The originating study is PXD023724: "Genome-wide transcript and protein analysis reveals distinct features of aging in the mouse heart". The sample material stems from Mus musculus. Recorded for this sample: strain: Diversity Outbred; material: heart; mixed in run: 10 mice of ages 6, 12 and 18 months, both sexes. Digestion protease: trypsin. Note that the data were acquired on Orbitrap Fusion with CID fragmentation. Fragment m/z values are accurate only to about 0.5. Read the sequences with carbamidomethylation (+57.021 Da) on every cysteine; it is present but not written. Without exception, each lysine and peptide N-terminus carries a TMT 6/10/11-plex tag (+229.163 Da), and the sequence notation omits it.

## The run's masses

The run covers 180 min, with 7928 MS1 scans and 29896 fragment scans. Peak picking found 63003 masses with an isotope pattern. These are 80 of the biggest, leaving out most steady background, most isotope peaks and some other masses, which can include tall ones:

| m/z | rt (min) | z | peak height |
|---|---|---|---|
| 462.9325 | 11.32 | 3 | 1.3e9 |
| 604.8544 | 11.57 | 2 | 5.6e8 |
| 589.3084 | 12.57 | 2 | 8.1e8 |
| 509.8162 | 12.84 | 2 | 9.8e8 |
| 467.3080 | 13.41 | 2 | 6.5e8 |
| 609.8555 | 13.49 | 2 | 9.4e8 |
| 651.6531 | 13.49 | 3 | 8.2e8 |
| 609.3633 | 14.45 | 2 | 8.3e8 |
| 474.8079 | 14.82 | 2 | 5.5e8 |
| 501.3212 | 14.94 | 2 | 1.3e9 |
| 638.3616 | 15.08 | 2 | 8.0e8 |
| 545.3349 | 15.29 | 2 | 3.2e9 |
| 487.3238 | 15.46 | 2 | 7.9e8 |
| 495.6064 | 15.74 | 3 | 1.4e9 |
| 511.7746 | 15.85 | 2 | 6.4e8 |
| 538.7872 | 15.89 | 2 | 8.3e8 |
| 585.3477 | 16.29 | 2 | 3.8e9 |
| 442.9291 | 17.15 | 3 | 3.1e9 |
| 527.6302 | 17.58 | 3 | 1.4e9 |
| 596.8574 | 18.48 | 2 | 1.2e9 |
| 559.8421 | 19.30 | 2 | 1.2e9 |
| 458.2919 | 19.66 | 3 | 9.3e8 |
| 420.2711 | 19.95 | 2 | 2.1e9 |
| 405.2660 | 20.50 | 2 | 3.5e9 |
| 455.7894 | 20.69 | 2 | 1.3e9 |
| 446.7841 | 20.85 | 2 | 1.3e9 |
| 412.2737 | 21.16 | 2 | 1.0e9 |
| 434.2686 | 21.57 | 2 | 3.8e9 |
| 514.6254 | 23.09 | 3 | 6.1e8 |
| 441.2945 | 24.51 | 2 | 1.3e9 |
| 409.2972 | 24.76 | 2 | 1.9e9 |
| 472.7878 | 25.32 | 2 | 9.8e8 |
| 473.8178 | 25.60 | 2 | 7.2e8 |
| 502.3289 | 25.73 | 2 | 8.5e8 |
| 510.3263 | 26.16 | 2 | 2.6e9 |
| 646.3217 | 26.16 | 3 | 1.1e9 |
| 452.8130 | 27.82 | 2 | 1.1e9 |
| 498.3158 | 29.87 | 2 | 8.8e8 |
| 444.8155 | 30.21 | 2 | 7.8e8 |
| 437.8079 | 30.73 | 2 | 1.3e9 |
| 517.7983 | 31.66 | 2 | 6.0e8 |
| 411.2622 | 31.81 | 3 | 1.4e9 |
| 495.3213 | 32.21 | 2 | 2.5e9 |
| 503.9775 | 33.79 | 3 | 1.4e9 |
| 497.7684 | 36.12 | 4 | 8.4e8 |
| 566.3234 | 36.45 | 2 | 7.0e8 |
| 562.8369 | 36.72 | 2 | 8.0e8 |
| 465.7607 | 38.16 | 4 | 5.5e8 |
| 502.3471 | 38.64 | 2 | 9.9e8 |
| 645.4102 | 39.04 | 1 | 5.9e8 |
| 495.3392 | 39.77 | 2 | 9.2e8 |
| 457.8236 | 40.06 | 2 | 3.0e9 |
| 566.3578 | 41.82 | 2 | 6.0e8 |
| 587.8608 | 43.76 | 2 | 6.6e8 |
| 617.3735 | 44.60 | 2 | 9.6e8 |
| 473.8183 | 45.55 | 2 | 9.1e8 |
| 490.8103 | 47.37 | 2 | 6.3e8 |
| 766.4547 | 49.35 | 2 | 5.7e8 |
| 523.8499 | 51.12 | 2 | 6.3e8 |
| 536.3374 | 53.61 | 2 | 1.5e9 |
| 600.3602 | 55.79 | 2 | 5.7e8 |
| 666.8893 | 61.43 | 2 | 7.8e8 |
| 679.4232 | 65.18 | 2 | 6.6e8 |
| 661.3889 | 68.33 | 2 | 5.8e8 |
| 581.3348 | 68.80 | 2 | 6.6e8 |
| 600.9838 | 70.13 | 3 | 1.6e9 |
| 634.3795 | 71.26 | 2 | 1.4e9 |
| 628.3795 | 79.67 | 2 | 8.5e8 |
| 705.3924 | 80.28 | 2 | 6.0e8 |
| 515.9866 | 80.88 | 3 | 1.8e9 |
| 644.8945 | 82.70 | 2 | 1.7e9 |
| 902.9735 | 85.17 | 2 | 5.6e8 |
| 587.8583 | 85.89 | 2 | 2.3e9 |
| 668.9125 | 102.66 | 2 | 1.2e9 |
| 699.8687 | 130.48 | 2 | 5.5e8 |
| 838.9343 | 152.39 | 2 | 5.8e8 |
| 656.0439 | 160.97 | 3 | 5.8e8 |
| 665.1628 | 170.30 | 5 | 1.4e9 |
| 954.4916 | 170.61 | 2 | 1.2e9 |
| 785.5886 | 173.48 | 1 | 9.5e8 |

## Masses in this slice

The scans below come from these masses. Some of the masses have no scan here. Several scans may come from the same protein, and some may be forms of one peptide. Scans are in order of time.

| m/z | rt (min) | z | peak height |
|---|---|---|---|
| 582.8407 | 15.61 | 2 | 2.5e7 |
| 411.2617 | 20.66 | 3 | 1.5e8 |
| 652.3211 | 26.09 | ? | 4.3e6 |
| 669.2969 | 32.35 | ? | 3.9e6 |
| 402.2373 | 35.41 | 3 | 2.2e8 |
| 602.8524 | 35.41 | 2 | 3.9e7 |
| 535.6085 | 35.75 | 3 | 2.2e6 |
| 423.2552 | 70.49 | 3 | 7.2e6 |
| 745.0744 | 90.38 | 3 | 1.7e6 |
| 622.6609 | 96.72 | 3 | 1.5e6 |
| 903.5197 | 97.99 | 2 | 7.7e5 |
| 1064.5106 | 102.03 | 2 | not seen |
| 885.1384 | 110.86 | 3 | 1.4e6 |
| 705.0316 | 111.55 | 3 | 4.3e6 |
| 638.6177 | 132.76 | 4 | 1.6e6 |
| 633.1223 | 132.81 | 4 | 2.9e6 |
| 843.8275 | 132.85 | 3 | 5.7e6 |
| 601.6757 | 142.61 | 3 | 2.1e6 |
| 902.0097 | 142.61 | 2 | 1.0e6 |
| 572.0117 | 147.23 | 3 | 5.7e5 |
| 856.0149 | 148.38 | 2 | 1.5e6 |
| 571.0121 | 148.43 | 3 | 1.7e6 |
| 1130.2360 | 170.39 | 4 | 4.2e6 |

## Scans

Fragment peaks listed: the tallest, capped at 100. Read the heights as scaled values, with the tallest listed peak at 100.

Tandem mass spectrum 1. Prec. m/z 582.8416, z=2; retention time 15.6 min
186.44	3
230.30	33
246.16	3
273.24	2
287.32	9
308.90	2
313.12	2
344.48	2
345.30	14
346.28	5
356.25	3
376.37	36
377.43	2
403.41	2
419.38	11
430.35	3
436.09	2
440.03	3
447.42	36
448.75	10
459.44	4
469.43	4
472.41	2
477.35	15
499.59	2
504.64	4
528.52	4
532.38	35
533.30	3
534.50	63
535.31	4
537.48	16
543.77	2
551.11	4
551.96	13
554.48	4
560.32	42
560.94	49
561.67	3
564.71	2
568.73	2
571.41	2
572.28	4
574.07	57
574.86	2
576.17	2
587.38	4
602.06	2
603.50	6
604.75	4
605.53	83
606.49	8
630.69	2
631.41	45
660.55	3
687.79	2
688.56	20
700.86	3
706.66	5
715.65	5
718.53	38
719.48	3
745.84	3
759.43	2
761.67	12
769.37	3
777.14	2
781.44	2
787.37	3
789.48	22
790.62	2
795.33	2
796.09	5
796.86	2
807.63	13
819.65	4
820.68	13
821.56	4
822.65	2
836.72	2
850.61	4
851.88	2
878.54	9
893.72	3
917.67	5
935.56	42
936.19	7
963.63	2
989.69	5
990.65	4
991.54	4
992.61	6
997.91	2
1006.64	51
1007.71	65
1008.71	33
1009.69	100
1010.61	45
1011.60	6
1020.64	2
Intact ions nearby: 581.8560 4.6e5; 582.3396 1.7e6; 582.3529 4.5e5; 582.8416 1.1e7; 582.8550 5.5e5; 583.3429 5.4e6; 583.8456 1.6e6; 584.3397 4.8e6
Peak identities:
m/z 376.37: y1 +K
m/z 477.35: y2 +T
m/z 534.50: y3 +G
m/z 605.53: y4 +A
m/z 718.53: y5 +I
m/z 878.54: y6 +C
m/z 287.32: b1 +G
m/z 447.42: b2 +C
m/z 560.32: b3 +I
m/z 631.41: b4 +A
m/z 688.56: b5 +G
m/z 789.48: b6 +T
m/z 459.44: y2-H2O
m/z 587.38: y4-H2O
m/z 419.38: a2
m/z 532.38: a3
m/z 574.07: prec-H2O++
m/z 377.43: y1 iso1
m/z 535.31: y3 iso1
m/z 606.49: y4 iso1
m/z 719.48: y5 iso1
m/z 790.62: b6 iso1
Suggested sequence: GCIAGTK
Confidence: very high, 99%

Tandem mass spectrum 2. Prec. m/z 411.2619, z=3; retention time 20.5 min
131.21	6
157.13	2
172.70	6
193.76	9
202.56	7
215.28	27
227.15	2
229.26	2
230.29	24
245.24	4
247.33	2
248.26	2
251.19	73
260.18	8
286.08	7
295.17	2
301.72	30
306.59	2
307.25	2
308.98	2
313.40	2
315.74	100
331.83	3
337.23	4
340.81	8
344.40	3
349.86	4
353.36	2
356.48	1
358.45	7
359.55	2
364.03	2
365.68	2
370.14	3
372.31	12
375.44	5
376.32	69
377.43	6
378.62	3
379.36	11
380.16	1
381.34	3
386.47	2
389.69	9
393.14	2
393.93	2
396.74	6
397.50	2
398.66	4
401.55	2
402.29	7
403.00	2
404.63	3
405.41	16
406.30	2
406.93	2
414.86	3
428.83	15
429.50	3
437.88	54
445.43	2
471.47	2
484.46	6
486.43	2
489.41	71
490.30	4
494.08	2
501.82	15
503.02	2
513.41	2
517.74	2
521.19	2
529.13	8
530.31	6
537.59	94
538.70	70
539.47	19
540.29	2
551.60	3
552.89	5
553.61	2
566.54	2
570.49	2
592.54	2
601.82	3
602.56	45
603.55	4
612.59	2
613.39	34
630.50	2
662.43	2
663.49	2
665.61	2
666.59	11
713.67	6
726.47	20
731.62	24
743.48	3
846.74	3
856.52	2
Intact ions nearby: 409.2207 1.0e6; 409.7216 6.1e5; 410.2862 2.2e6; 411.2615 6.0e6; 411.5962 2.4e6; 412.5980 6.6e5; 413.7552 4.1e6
Peak identities:
m/z 376.32: y1 +K
m/z 489.41: y2 +L
m/z 402.29: y5++ +VTN
m/z 437.88: y6++ +A
m/z 215.28: b2++ +QA
m/z 743.48: b5 +VTN
m/z 372.31: b5++
m/z 726.47: b5-NH3
m/z 428.83: b6++ or y6-H2O++
m/z 405.41: prec-H2O+++
m/z 377.43: y1 iso1
m/z 490.30: y2 iso1
Suggested sequence: QAVTNLK
Confidence: low, 55%
Alternatives: NTQGILK [very low, 5%]

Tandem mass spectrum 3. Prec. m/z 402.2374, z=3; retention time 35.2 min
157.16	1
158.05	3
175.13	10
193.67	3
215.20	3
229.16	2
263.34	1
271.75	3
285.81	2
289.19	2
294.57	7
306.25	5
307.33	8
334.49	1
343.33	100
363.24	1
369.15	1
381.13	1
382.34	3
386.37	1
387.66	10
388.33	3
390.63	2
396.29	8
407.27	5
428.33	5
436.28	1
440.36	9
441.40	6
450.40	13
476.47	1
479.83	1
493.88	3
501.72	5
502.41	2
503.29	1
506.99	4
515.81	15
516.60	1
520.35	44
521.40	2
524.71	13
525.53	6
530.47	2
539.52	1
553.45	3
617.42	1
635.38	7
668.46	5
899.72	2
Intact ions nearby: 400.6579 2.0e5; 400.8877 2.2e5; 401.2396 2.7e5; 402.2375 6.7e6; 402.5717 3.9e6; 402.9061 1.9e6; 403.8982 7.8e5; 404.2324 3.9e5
Peak identities:
m/z 175.13: y1 +R
m/z 306.25: y2 +M
m/z 407.27: y3 +T
m/z 520.35: y4 +L
m/z 635.38: y5 +D
m/z 193.67: b1++ +R
m/z 343.33: b4++ +ALD
m/z 899.72: b6 +LT
m/z 450.40: b6++
m/z 515.81: b7++ +M
m/z 289.19: y2-NH3
m/z 440.36: b2-NH3
m/z 553.45: b3-NH3
m/z 668.46: b4-NH3
m/z 506.99: b7-H2O++
m/z 521.40: y4 iso1
Suggested sequence: RALDLTMR
Confidence: very high, 99%

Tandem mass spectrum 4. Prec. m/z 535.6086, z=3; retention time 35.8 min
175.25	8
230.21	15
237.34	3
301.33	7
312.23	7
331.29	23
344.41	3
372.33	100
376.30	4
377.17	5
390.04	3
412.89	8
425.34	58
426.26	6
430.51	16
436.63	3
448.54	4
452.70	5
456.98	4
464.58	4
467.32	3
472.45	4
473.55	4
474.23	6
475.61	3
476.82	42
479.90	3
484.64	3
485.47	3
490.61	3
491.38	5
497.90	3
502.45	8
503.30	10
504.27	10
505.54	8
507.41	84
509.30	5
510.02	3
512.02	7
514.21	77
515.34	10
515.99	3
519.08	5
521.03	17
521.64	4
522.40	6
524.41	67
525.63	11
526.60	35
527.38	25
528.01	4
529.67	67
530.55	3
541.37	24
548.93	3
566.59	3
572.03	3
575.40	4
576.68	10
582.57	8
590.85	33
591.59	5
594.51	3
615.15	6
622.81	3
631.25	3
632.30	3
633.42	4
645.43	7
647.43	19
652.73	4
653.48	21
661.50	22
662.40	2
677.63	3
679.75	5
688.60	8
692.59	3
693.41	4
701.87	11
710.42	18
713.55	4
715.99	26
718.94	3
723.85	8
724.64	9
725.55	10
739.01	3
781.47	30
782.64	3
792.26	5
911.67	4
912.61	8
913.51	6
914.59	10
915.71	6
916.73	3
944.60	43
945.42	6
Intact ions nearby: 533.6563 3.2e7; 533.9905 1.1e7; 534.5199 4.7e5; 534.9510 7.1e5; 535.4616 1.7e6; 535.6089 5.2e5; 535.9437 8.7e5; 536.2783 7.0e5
Peak identities:
m/z 175.25: y1 +R
m/z 312.23: y2 +H
m/z 425.34: y3 +L
m/z 661.50: y5 +HV
m/z 331.29: y5++
m/z 412.89: y6++ +Y
m/z 476.82: y8++ +GA
m/z 653.48: b3 +MYE
m/z 710.42: b4 +G
m/z 781.47: b5 +A
m/z 944.60: b6 +Y
m/z 590.85: b8++ +HV
m/z 647.43: b9++ +L
m/z 715.99: b10++ +H
m/z 507.41: y4-NH3
m/z 524.41: y4 or b2
m/z 541.37: y9++ or b7++
m/z 529.67: prec-H2O+++
m/z 426.26: y3 iso1
m/z 662.40: y5 iso1
m/z 782.64: b5 iso1
m/z 945.42: b6 iso1
Suggested sequence: MYEGAYHVLHR
Confidence: very high, 99%

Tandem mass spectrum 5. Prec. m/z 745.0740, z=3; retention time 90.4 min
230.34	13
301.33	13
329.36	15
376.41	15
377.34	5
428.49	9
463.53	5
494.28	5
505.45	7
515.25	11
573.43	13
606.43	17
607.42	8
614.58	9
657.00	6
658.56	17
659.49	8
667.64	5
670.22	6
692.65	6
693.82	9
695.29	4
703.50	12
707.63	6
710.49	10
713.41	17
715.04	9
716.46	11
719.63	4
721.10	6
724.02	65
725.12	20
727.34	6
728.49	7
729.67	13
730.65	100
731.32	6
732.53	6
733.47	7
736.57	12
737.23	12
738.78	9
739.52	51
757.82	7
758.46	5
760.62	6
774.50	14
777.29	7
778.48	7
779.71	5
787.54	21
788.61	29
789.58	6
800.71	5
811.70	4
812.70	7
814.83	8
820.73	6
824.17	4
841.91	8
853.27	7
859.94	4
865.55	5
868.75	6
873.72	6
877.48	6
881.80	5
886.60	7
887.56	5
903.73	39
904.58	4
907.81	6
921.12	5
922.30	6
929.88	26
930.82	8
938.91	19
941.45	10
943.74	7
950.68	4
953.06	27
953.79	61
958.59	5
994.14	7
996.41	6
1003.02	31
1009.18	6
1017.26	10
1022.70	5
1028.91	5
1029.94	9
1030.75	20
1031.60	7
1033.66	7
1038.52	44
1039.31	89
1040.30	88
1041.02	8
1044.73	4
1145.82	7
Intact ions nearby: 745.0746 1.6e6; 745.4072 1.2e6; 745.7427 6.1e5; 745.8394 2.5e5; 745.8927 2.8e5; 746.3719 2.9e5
Peak identities: -
Suggested sequence: unknown

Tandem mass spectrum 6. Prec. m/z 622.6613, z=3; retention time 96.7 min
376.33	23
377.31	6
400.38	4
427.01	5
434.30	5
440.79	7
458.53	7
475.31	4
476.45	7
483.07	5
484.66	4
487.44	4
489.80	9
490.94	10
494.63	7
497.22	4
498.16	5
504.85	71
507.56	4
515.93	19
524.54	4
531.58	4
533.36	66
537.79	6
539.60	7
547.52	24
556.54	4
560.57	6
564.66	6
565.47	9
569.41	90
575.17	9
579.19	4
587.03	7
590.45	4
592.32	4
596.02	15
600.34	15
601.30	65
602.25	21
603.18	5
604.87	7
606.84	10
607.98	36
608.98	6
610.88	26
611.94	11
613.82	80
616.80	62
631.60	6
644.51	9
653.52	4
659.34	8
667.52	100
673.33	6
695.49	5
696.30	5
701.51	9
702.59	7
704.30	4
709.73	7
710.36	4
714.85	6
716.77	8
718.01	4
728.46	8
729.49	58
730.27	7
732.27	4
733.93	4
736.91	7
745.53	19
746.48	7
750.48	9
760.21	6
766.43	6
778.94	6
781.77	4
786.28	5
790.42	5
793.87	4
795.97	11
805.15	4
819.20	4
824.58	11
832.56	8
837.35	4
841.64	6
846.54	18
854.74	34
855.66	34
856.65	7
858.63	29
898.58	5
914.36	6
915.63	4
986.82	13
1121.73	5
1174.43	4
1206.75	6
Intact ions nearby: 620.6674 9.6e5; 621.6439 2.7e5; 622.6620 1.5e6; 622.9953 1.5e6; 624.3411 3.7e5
Peak identities: -
Suggested sequence: not identified

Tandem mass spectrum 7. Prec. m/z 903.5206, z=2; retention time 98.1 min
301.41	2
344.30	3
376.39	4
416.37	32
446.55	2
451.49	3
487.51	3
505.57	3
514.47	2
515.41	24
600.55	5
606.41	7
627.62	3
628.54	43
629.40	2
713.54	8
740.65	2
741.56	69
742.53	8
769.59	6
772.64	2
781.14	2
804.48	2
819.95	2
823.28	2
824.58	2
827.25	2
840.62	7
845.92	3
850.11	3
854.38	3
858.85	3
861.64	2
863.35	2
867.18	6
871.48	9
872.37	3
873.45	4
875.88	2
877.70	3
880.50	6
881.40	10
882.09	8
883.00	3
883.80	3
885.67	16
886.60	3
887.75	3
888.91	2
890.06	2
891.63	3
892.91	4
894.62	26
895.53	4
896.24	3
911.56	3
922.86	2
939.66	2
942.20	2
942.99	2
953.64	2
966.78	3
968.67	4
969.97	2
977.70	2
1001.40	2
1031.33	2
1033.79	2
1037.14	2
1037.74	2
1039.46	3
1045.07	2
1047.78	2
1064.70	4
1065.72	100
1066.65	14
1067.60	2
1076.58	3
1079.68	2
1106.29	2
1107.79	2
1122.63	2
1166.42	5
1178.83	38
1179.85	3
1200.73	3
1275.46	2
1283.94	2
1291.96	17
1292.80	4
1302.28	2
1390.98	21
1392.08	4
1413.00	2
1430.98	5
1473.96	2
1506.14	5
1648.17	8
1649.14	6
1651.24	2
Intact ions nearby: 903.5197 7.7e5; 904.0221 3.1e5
Peak identities:
m/z 376.39: y1 +K
m/z 505.57: y2 +E
m/z 606.41: y3 +T
m/z 769.59: y4 +Y
m/z 840.62: y5 +A
m/z 911.56: y6 +A
m/z 968.67: y7 +G
m/z 1065.72: y8 +P
m/z 1178.83: y9 +L
m/z 1291.96: y10 +I
m/z 1390.98: y11 +V
m/z 301.41: b1 +A
m/z 416.37: b2 +D
m/z 515.41: b3 +V
m/z 628.54: b4 +I
m/z 741.56: b5 +L
m/z 966.78: b8 +PGA
m/z 1037.74: b9 +A
m/z 1200.73: b10 +Y
m/z 1430.98: b12 +TE
m/z 1047.78: y8-H2O
m/z 877.70: b7-H2O
m/z 1413.00: b12-H2O
m/z 600.55: a4
m/z 713.54: a5
m/z 629.40: b4 iso1
m/z 742.53: b5 iso1
m/z 1066.65: y8 iso1
m/z 1179.85: y9 iso1
m/z 1292.80: y10 iso1
m/z 1392.08: y11 iso1
Suggested sequence: ADVILPGAAYTEK
Confidence: very high, 99%

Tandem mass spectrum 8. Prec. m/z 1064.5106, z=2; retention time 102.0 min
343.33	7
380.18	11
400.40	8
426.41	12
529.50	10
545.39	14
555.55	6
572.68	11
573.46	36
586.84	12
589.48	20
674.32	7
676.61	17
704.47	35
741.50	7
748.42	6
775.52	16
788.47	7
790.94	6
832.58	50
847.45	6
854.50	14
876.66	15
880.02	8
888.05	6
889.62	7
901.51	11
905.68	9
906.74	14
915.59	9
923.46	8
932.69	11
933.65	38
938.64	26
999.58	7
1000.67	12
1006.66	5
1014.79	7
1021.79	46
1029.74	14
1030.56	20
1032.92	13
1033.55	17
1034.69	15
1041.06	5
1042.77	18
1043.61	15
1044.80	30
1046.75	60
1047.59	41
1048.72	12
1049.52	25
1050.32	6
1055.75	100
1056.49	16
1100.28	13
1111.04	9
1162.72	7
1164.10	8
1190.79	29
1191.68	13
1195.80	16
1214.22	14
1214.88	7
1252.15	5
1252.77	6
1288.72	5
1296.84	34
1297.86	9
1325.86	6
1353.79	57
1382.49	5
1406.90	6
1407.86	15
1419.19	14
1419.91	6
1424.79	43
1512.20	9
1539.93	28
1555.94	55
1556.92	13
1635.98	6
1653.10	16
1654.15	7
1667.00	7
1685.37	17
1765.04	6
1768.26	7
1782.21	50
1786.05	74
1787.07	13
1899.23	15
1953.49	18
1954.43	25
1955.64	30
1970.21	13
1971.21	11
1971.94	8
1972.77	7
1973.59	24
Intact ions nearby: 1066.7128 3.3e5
Peak identities:
m/z 589.48: y5
m/z 775.52: y6 +W
m/z 938.64: y7 +Y
m/z 1195.80: y9 +EQ
m/z 1296.84: y10 +T
m/z 1424.79: y11 +Q
m/z 1555.94: y12 +M
m/z 1786.05: y14 +TE
m/z 343.33: b1 +L
m/z 573.46: b3 +TE
m/z 704.47: b4 +M
m/z 832.58: b5 +Q
m/z 933.65: b6 +T
m/z 1190.79: b8 +EQ
m/z 1353.79: b9 +Y
m/z 1539.93: b10 +W
m/z 1653.10: b11 +I
m/z 1782.21: b12 +E
m/z 1406.90: y11-H2O
m/z 1407.86: y11-NH3
m/z 1667.00: y13-H2O
m/z 426.41: b2-H2O
m/z 555.55: b3-H2O
m/z 915.59: b6-H2O
m/z 1635.98: b11-NH3
m/z 1765.04: b12-NH3
m/z 545.39: a3
m/z 676.61: a4
m/z 905.68: a6
m/z 1162.72: a8
m/z 1325.86: a9
m/z 1055.75: prec-H2O++
m/z 1191.68: b8 iso1
m/z 1297.86: y10 iso1
m/z 1556.92: y12 iso1
m/z 1654.15: b11 iso1
m/z 1787.07: y14 iso1
Suggested sequence: LTEMQTEQYWIEGDR
Confidence: very high, 99%

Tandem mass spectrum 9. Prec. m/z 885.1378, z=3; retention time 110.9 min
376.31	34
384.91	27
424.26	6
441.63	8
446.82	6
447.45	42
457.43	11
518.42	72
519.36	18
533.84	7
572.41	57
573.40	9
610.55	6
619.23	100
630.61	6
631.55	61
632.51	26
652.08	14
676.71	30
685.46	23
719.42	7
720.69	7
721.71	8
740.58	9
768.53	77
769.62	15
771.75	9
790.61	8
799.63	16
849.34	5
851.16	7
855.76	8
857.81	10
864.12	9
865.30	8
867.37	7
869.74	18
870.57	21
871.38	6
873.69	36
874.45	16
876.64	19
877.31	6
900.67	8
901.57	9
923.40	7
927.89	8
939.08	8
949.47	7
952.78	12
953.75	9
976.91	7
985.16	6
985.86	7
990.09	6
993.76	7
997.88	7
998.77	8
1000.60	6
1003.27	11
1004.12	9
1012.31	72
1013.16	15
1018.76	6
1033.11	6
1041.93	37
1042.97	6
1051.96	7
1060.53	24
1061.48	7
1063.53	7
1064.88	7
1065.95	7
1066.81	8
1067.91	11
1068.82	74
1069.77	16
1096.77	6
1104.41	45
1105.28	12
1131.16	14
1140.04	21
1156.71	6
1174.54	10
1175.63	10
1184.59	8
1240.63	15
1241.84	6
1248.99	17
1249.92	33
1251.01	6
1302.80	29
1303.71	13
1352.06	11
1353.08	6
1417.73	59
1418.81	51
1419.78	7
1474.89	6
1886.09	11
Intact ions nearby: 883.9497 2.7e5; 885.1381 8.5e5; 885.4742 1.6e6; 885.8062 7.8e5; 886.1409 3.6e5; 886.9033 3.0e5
Peak identities:
m/z 376.31: y1 +K
m/z 447.45: y2 +A
m/z 518.42: y3 +A
m/z 631.55: y4 +L
m/z 768.53: y5 +H
m/z 384.91: y5++
m/z 952.78: y7 +AL
m/z 1066.81: y8 +N
m/z 533.84: y8++
m/z 676.71: y11++ +N[Deamidated]GL
m/z 740.58: y12++ +Q
m/z 985.16: y16++
m/z 1041.93: y17++ +I
m/z 457.43: b3 +GGI
m/z 572.41: b4 +D
m/z 685.46: b5 +I
m/z 799.63: b6 +N
m/z 900.67: b7 +T
m/z 1060.53: b8 +C
m/z 1174.54: b9 +N
m/z 1302.80: b10 +Q
m/z 652.08: b10++
m/z 1417.73: b11 +N[Deamidated]
m/z 1474.89: b12 +G
m/z 1886.09: b16
m/z 1012.31: b17++ +H
m/z 1068.82: b18++ +L
m/z 1104.41: b19++ +A
m/z 1140.04: b20++ +A
m/z 1156.71: b9-H2O
m/z 1003.27: b17-H2O++
m/z 619.23: y10++ or y15+++
m/z 519.36: y3 iso1
m/z 573.40: b4 iso1
m/z 632.51: y4 iso1
m/z 769.62: y5 iso1
m/z 953.75: y7 iso1
m/z 1061.48: b8 iso1
m/z 1303.71: b10 iso1
m/z 1418.81: b11 iso1
Suggested sequence: GGIDINTCNQN[Deamidated]GLNALHLAAK
Confidence: high, 95%

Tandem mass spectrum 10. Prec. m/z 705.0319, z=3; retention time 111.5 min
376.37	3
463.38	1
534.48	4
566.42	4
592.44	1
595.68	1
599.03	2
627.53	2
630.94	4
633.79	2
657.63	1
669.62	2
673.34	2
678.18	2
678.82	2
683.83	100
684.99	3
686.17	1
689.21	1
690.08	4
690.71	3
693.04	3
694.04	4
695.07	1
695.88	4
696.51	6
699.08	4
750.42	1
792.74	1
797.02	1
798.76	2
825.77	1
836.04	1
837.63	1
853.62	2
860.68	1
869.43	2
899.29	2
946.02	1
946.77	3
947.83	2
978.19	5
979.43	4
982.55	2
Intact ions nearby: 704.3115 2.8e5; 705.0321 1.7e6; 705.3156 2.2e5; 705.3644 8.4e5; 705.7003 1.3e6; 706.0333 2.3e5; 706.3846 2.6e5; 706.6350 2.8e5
Peak identities: -
Suggested sequence: unknown

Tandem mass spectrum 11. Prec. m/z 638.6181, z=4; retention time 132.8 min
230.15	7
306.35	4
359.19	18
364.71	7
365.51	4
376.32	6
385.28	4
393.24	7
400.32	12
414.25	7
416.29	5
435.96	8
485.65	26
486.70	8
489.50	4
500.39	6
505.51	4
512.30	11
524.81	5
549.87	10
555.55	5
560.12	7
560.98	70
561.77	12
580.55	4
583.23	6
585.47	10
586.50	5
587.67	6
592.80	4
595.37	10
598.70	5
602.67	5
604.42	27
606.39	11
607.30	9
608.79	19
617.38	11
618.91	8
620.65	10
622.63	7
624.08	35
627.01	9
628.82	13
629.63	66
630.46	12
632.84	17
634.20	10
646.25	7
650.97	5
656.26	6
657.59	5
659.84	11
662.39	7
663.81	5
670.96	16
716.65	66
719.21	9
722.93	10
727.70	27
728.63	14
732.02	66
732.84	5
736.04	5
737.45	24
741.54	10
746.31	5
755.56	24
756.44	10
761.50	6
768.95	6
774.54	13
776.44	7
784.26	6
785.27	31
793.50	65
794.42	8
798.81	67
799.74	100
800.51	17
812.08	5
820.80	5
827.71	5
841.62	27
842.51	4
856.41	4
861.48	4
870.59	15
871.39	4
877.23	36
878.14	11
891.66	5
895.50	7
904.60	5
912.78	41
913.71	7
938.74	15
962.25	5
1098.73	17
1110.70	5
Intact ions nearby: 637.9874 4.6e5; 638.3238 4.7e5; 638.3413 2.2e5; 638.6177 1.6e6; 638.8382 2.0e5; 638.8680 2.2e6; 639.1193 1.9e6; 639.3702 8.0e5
Peak identities: -
Suggested sequence: unidentified

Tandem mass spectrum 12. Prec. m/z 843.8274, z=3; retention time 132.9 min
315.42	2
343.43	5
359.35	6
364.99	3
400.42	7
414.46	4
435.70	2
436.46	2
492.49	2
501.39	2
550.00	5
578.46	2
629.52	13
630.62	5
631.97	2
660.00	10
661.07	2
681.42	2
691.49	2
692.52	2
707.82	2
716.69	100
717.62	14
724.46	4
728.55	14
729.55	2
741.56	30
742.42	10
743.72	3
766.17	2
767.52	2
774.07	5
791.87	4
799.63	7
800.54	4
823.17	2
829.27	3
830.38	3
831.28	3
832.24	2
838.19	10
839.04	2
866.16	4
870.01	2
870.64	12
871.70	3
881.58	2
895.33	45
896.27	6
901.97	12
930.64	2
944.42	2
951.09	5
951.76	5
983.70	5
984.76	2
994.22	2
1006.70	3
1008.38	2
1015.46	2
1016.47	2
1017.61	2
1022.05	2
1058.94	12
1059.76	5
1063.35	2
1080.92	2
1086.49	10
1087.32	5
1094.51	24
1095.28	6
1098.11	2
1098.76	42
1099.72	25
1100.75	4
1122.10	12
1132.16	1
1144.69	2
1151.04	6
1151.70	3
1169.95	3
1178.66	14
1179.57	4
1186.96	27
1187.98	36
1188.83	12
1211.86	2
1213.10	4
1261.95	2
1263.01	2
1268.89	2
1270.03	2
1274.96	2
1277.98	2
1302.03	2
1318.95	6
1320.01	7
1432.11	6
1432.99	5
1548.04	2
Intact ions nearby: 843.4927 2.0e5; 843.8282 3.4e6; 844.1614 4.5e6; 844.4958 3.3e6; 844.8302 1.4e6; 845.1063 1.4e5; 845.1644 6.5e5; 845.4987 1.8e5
Peak identities:
m/z 359.35: y3 +AIR
m/z 741.56: y7
m/z 1261.95: y9 +YK
m/z 1318.95: y10 +G
m/z 660.00: y10++
m/z 774.07: y12++ +DL
m/z 866.16: y14++ +AL
m/z 901.97: y15++ +A
m/z 951.09: y16++ +V
m/z 1058.94: y18++ +SQ
m/z 1094.51: y19++ +A
m/z 343.43: b1 +I
m/z 414.46: b2 +A
m/z 629.52: b4 +SQ
m/z 728.55: b5 +V
m/z 799.63: b6 +A
m/z 870.64: b7 +A
m/z 983.70: b8 +L
m/z 1211.86: b10 +DL
m/z 1268.89: b11 +G
m/z 895.33: b13++ +YK
m/z 1086.49: b17++
m/z 1122.10: b18++ +A
m/z 1178.66: b19++ +I
m/z 724.46: y7-NH3
m/z 716.69: y11++ or b12++
m/z 1098.76: y8 or b9
m/z 838.19: prec-H2O+++
m/z 630.62: b4 iso1
m/z 729.55: b5 iso1
m/z 742.42: y7 iso1
m/z 800.54: b6 iso1
m/z 871.70: b7 iso1
m/z 984.76: b8 iso1
m/z 1263.01: y9 iso1
m/z 1270.03: b11 iso1
Suggested sequence: IASQVAALDLGYKPGVEAIR
Confidence: very high, 99%

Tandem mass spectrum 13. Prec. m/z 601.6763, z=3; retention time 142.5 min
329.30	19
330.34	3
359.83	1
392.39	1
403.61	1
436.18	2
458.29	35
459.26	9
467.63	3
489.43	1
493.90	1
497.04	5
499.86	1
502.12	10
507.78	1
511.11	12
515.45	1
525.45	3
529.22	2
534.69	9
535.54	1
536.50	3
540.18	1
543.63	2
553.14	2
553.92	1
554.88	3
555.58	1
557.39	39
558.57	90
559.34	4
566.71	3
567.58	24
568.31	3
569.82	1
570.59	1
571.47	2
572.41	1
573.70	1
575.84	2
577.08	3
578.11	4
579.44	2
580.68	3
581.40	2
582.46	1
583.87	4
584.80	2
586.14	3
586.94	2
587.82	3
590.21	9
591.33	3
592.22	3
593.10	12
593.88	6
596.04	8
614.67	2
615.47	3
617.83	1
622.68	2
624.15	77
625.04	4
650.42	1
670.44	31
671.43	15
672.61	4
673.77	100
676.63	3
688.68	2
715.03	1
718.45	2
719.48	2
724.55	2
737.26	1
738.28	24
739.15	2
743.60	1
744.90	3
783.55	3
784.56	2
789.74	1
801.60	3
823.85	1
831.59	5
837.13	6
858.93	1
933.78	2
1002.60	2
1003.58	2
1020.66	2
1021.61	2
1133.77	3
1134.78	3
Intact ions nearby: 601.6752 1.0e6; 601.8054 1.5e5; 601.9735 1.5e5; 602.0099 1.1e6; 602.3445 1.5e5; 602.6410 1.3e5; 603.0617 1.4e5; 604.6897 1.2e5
Peak identities:
m/z 557.39: y5
m/z 670.44: y6 +L
m/z 783.55: y7 +L
m/z 718.45: b4
m/z 1020.66: b7 +SQS
m/z 511.11: b7++
m/z 1133.77: b8 +L
m/z 567.58: b8++
m/z 624.15: b9++ +L
m/z 1002.60: b7-H2O
m/z 502.12: b7-H2O++
m/z 558.57: b8-H2O++
m/z 329.30: b1 or y3
m/z 458.29: y4 or b2
m/z 534.69: y10-H2O++ or y10-NH3++
m/z 673.77: y12++ or b10++
m/z 738.28: y13++ or b11++
m/z 671.43: y6 iso1
m/z 784.56: y7 iso1
m/z 1021.61: b7 iso1
m/z 1134.78: b8 iso1
Suggested sequence: VEIFSQSLLVEPGR
Confidence: very high, 99%

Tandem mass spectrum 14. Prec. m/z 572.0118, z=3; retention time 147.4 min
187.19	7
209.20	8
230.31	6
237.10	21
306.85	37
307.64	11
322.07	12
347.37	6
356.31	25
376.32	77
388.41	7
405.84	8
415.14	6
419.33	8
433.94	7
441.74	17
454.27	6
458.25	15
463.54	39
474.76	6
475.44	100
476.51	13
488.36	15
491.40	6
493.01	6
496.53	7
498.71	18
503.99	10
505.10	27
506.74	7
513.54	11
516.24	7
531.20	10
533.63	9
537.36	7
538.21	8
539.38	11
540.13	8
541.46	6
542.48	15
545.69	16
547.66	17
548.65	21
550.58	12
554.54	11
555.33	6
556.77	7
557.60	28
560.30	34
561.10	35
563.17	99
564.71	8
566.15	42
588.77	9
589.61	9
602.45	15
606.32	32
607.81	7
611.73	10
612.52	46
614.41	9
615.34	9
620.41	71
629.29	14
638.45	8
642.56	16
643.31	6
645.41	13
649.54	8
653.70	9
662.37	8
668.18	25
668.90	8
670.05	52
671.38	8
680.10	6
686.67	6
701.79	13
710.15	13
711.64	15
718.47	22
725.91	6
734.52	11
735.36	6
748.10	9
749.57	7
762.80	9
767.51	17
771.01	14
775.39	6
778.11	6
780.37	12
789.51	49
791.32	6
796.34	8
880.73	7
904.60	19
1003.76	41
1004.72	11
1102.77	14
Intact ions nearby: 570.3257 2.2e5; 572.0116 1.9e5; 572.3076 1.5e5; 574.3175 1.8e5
Peak identities:
m/z 376.32: y1 +K
m/z 475.44: y2 +V
m/z 612.52: y3 +H
m/z 306.85: y3++
m/z 711.64: y4 +V
m/z 356.31: y4++
m/z 405.84: y5++ +V
m/z 463.54: y6++ +N[Deamidated]
m/z 629.29: y9++ +LFA
m/z 686.67: y10++ +D
m/z 718.47: b4
m/z 789.51: b5 +A
m/z 904.60: b6 +N[Deamidated]
m/z 1003.76: b7 +V
m/z 1102.77: b8 +V
m/z 620.41: b9++ +H
m/z 670.05: b10++ +V
m/z 458.25: b2 or y10+++
m/z 566.15: prec-H2O+++
m/z 476.51: y2 iso1
m/z 1004.72: b7 iso1
Suggested sequence: LDLFAN[Deamidated]VVHVK
Confidence: very high, 99%

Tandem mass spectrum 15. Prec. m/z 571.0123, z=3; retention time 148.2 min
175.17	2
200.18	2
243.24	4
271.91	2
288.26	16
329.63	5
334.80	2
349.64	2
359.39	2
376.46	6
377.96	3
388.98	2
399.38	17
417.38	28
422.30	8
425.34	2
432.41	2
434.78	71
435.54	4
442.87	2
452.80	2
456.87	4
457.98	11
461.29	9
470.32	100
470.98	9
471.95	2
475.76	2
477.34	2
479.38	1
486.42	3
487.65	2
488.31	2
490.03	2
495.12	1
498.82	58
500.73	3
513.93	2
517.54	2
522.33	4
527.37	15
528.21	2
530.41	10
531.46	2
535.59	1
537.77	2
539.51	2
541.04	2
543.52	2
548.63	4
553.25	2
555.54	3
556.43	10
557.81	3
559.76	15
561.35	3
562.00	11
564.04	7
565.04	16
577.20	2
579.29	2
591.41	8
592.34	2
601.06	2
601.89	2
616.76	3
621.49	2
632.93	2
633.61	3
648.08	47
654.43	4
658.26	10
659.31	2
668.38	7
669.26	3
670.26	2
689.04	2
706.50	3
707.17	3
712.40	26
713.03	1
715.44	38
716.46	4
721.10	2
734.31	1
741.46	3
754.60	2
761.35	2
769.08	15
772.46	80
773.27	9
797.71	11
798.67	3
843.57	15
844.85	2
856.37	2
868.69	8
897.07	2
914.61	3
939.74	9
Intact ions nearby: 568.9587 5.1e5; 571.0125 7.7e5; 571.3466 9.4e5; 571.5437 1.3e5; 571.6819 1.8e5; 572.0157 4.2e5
Peak identities:
m/z 175.17: y1 +R
m/z 288.26: y2 +L
m/z 417.38: y3 +E
m/z 530.41: y4 +I
m/z 715.44: y6 +GQ
m/z 772.46: y7 +G
m/z 843.57: y8 +A
m/z 422.30: y8++
m/z 914.61: y9 +A
m/z 457.98: y9++
m/z 522.33: y10++ +E
m/z 555.54: b3 +VLI
m/z 797.71: b5 +LE
m/z 868.69: b6 +A
m/z 434.78: b6++
m/z 939.74: b7 +A
m/z 470.32: b7++
m/z 498.82: b8++ +G
m/z 527.37: b9++ +G
m/z 591.41: b10++ +Q
m/z 648.08: b11++ +I
m/z 712.40: b12++ +E
m/z 769.08: b13++ +L
m/z 461.29: b7-H2O++
m/z 399.38: y3-H2O or b5++
m/z 565.04: prec-H2O+++
m/z 531.46: y4 iso1
m/z 716.46: y6 iso1
m/z 773.27: y7 iso1
m/z 798.67: b5 iso1
Suggested sequence: VLILEAAGGQIELR
Confidence: very high, 99%

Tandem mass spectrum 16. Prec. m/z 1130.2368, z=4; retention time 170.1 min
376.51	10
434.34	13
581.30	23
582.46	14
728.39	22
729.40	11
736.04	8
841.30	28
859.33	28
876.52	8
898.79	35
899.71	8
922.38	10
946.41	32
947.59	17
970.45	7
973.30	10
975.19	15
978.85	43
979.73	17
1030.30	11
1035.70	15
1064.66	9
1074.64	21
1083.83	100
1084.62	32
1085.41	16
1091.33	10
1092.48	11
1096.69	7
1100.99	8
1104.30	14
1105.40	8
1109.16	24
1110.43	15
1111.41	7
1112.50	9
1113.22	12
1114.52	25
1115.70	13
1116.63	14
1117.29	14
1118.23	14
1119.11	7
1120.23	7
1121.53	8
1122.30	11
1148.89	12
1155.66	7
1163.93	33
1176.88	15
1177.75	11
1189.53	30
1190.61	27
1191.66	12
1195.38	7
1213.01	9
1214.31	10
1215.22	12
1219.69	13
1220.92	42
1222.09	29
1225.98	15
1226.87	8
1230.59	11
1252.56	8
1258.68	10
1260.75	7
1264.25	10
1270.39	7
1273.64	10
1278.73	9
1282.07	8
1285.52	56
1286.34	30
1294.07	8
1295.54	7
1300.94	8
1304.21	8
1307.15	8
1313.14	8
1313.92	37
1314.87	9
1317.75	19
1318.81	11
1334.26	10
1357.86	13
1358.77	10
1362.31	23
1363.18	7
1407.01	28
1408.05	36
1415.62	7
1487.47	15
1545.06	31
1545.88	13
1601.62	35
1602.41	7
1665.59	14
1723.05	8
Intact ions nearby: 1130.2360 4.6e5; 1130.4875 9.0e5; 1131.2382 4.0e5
Peak identities:
m/z 434.34: y4
m/z 581.30: y5 +F
m/z 728.39: y6 +M[Oxidation]
m/z 859.33: y7 +M
m/z 946.41: y8 +S
m/z 1189.53: y10 +DQ
m/z 1096.69: y19++
m/z 922.38: b6
m/z 1035.70: b7 +L
m/z 1219.69: b9 +LA
m/z 736.04: b11++ +NH
m/z 898.79: b14++ +PLD
m/z 978.85: b15++ +C
m/z 1083.83: b17++ +PI
m/z 1163.93: b18++ +C
m/z 1220.92: b19++ +D
m/z 1285.52: b20++ +Q
m/z 1313.92: b21++ +G
m/z 1407.01: b23++ +GE
m/z 841.30: y7-H2O or b13++
m/z 729.40: y6 iso1
m/z 947.59: y8 iso1
m/z 1190.61: y10 iso1
Suggested sequence: EGVMEFLLANHPLDCPICDQGGECDLQDQSMM[Oxidation]FGSDR via the M+1 peak
Confidence: low, 40%
Alternatives: EGVMEFLLAN[Deamidated]HPLDCPICDQGGECDLQDQSMM[Oxidation]FGSDR [very low, 35%]; EGVMEFLLANHPLDCPICDQ[Deamidated]GGECDLQDQSMM[Oxidation]FGSDR [very low, 10%]

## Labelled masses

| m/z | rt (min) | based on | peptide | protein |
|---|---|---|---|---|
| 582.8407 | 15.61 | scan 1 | GCIAGTK | Rpl3l |
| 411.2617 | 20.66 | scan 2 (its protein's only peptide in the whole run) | QAVTNLK (uncertain) | Trip11, if the peptide is right (rests on one peptide) |
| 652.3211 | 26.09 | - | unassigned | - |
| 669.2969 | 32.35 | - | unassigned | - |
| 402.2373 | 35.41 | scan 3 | RALDLTMR | Uqcrb |
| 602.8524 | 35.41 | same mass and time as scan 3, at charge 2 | RALDLTMR | Uqcrb |
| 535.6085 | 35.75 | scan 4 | MYEGAYHVLHR | Mgll |
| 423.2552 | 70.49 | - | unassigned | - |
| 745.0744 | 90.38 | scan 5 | unassigned | - |
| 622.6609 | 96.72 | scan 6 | unassigned | - |
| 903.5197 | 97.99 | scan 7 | ADVILPGAAYTEK | Ndufs1 |
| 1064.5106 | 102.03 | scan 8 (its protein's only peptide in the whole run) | LTEMQTEQYWIEGDR | Afg1l (rests on one peptide) |
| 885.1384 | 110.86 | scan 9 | GGIDINTCNQN[Deamidated]GLNALHLAAK | Ank2 |
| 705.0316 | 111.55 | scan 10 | unassigned | - |
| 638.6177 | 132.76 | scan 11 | unassigned | - |
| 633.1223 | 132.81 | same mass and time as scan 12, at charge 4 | IASQVAALDLGYKPGVEAIR | Ndufs1 |
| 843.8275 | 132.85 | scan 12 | IASQVAALDLGYKPGVEAIR | Ndufs1 |
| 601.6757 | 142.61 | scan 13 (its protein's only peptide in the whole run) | VEIFSQSLLVEPGR | Mapt (rests on one peptide) |
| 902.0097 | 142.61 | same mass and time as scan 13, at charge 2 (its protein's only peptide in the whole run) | VEIFSQSLLVEPGR | Mapt (rests on one peptide) |
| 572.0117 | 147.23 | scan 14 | LDLFAN[Deamidated]VVHVK | Idh3b |
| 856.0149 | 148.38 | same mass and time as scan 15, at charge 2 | VLILEAAGGQIELR | Endog |
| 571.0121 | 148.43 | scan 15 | VLILEAAGGQIELR | Endog |
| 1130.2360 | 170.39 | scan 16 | EGVMEFLLANHPLDCPICDQGGECDLQDQSMM[Oxidation]FGSDR via the M+1 peak (modification uncertain) | Ndufs1 |

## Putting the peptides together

- Scans 7, 12 and 16: 3 peptides of NADH-ubiquinone oxidoreductase 75 kDa subunit, mitochondrial (Ndufs1, Q91VD9). These scans cover residues 114-150, 519-538 and 580-592 of its 727 residues.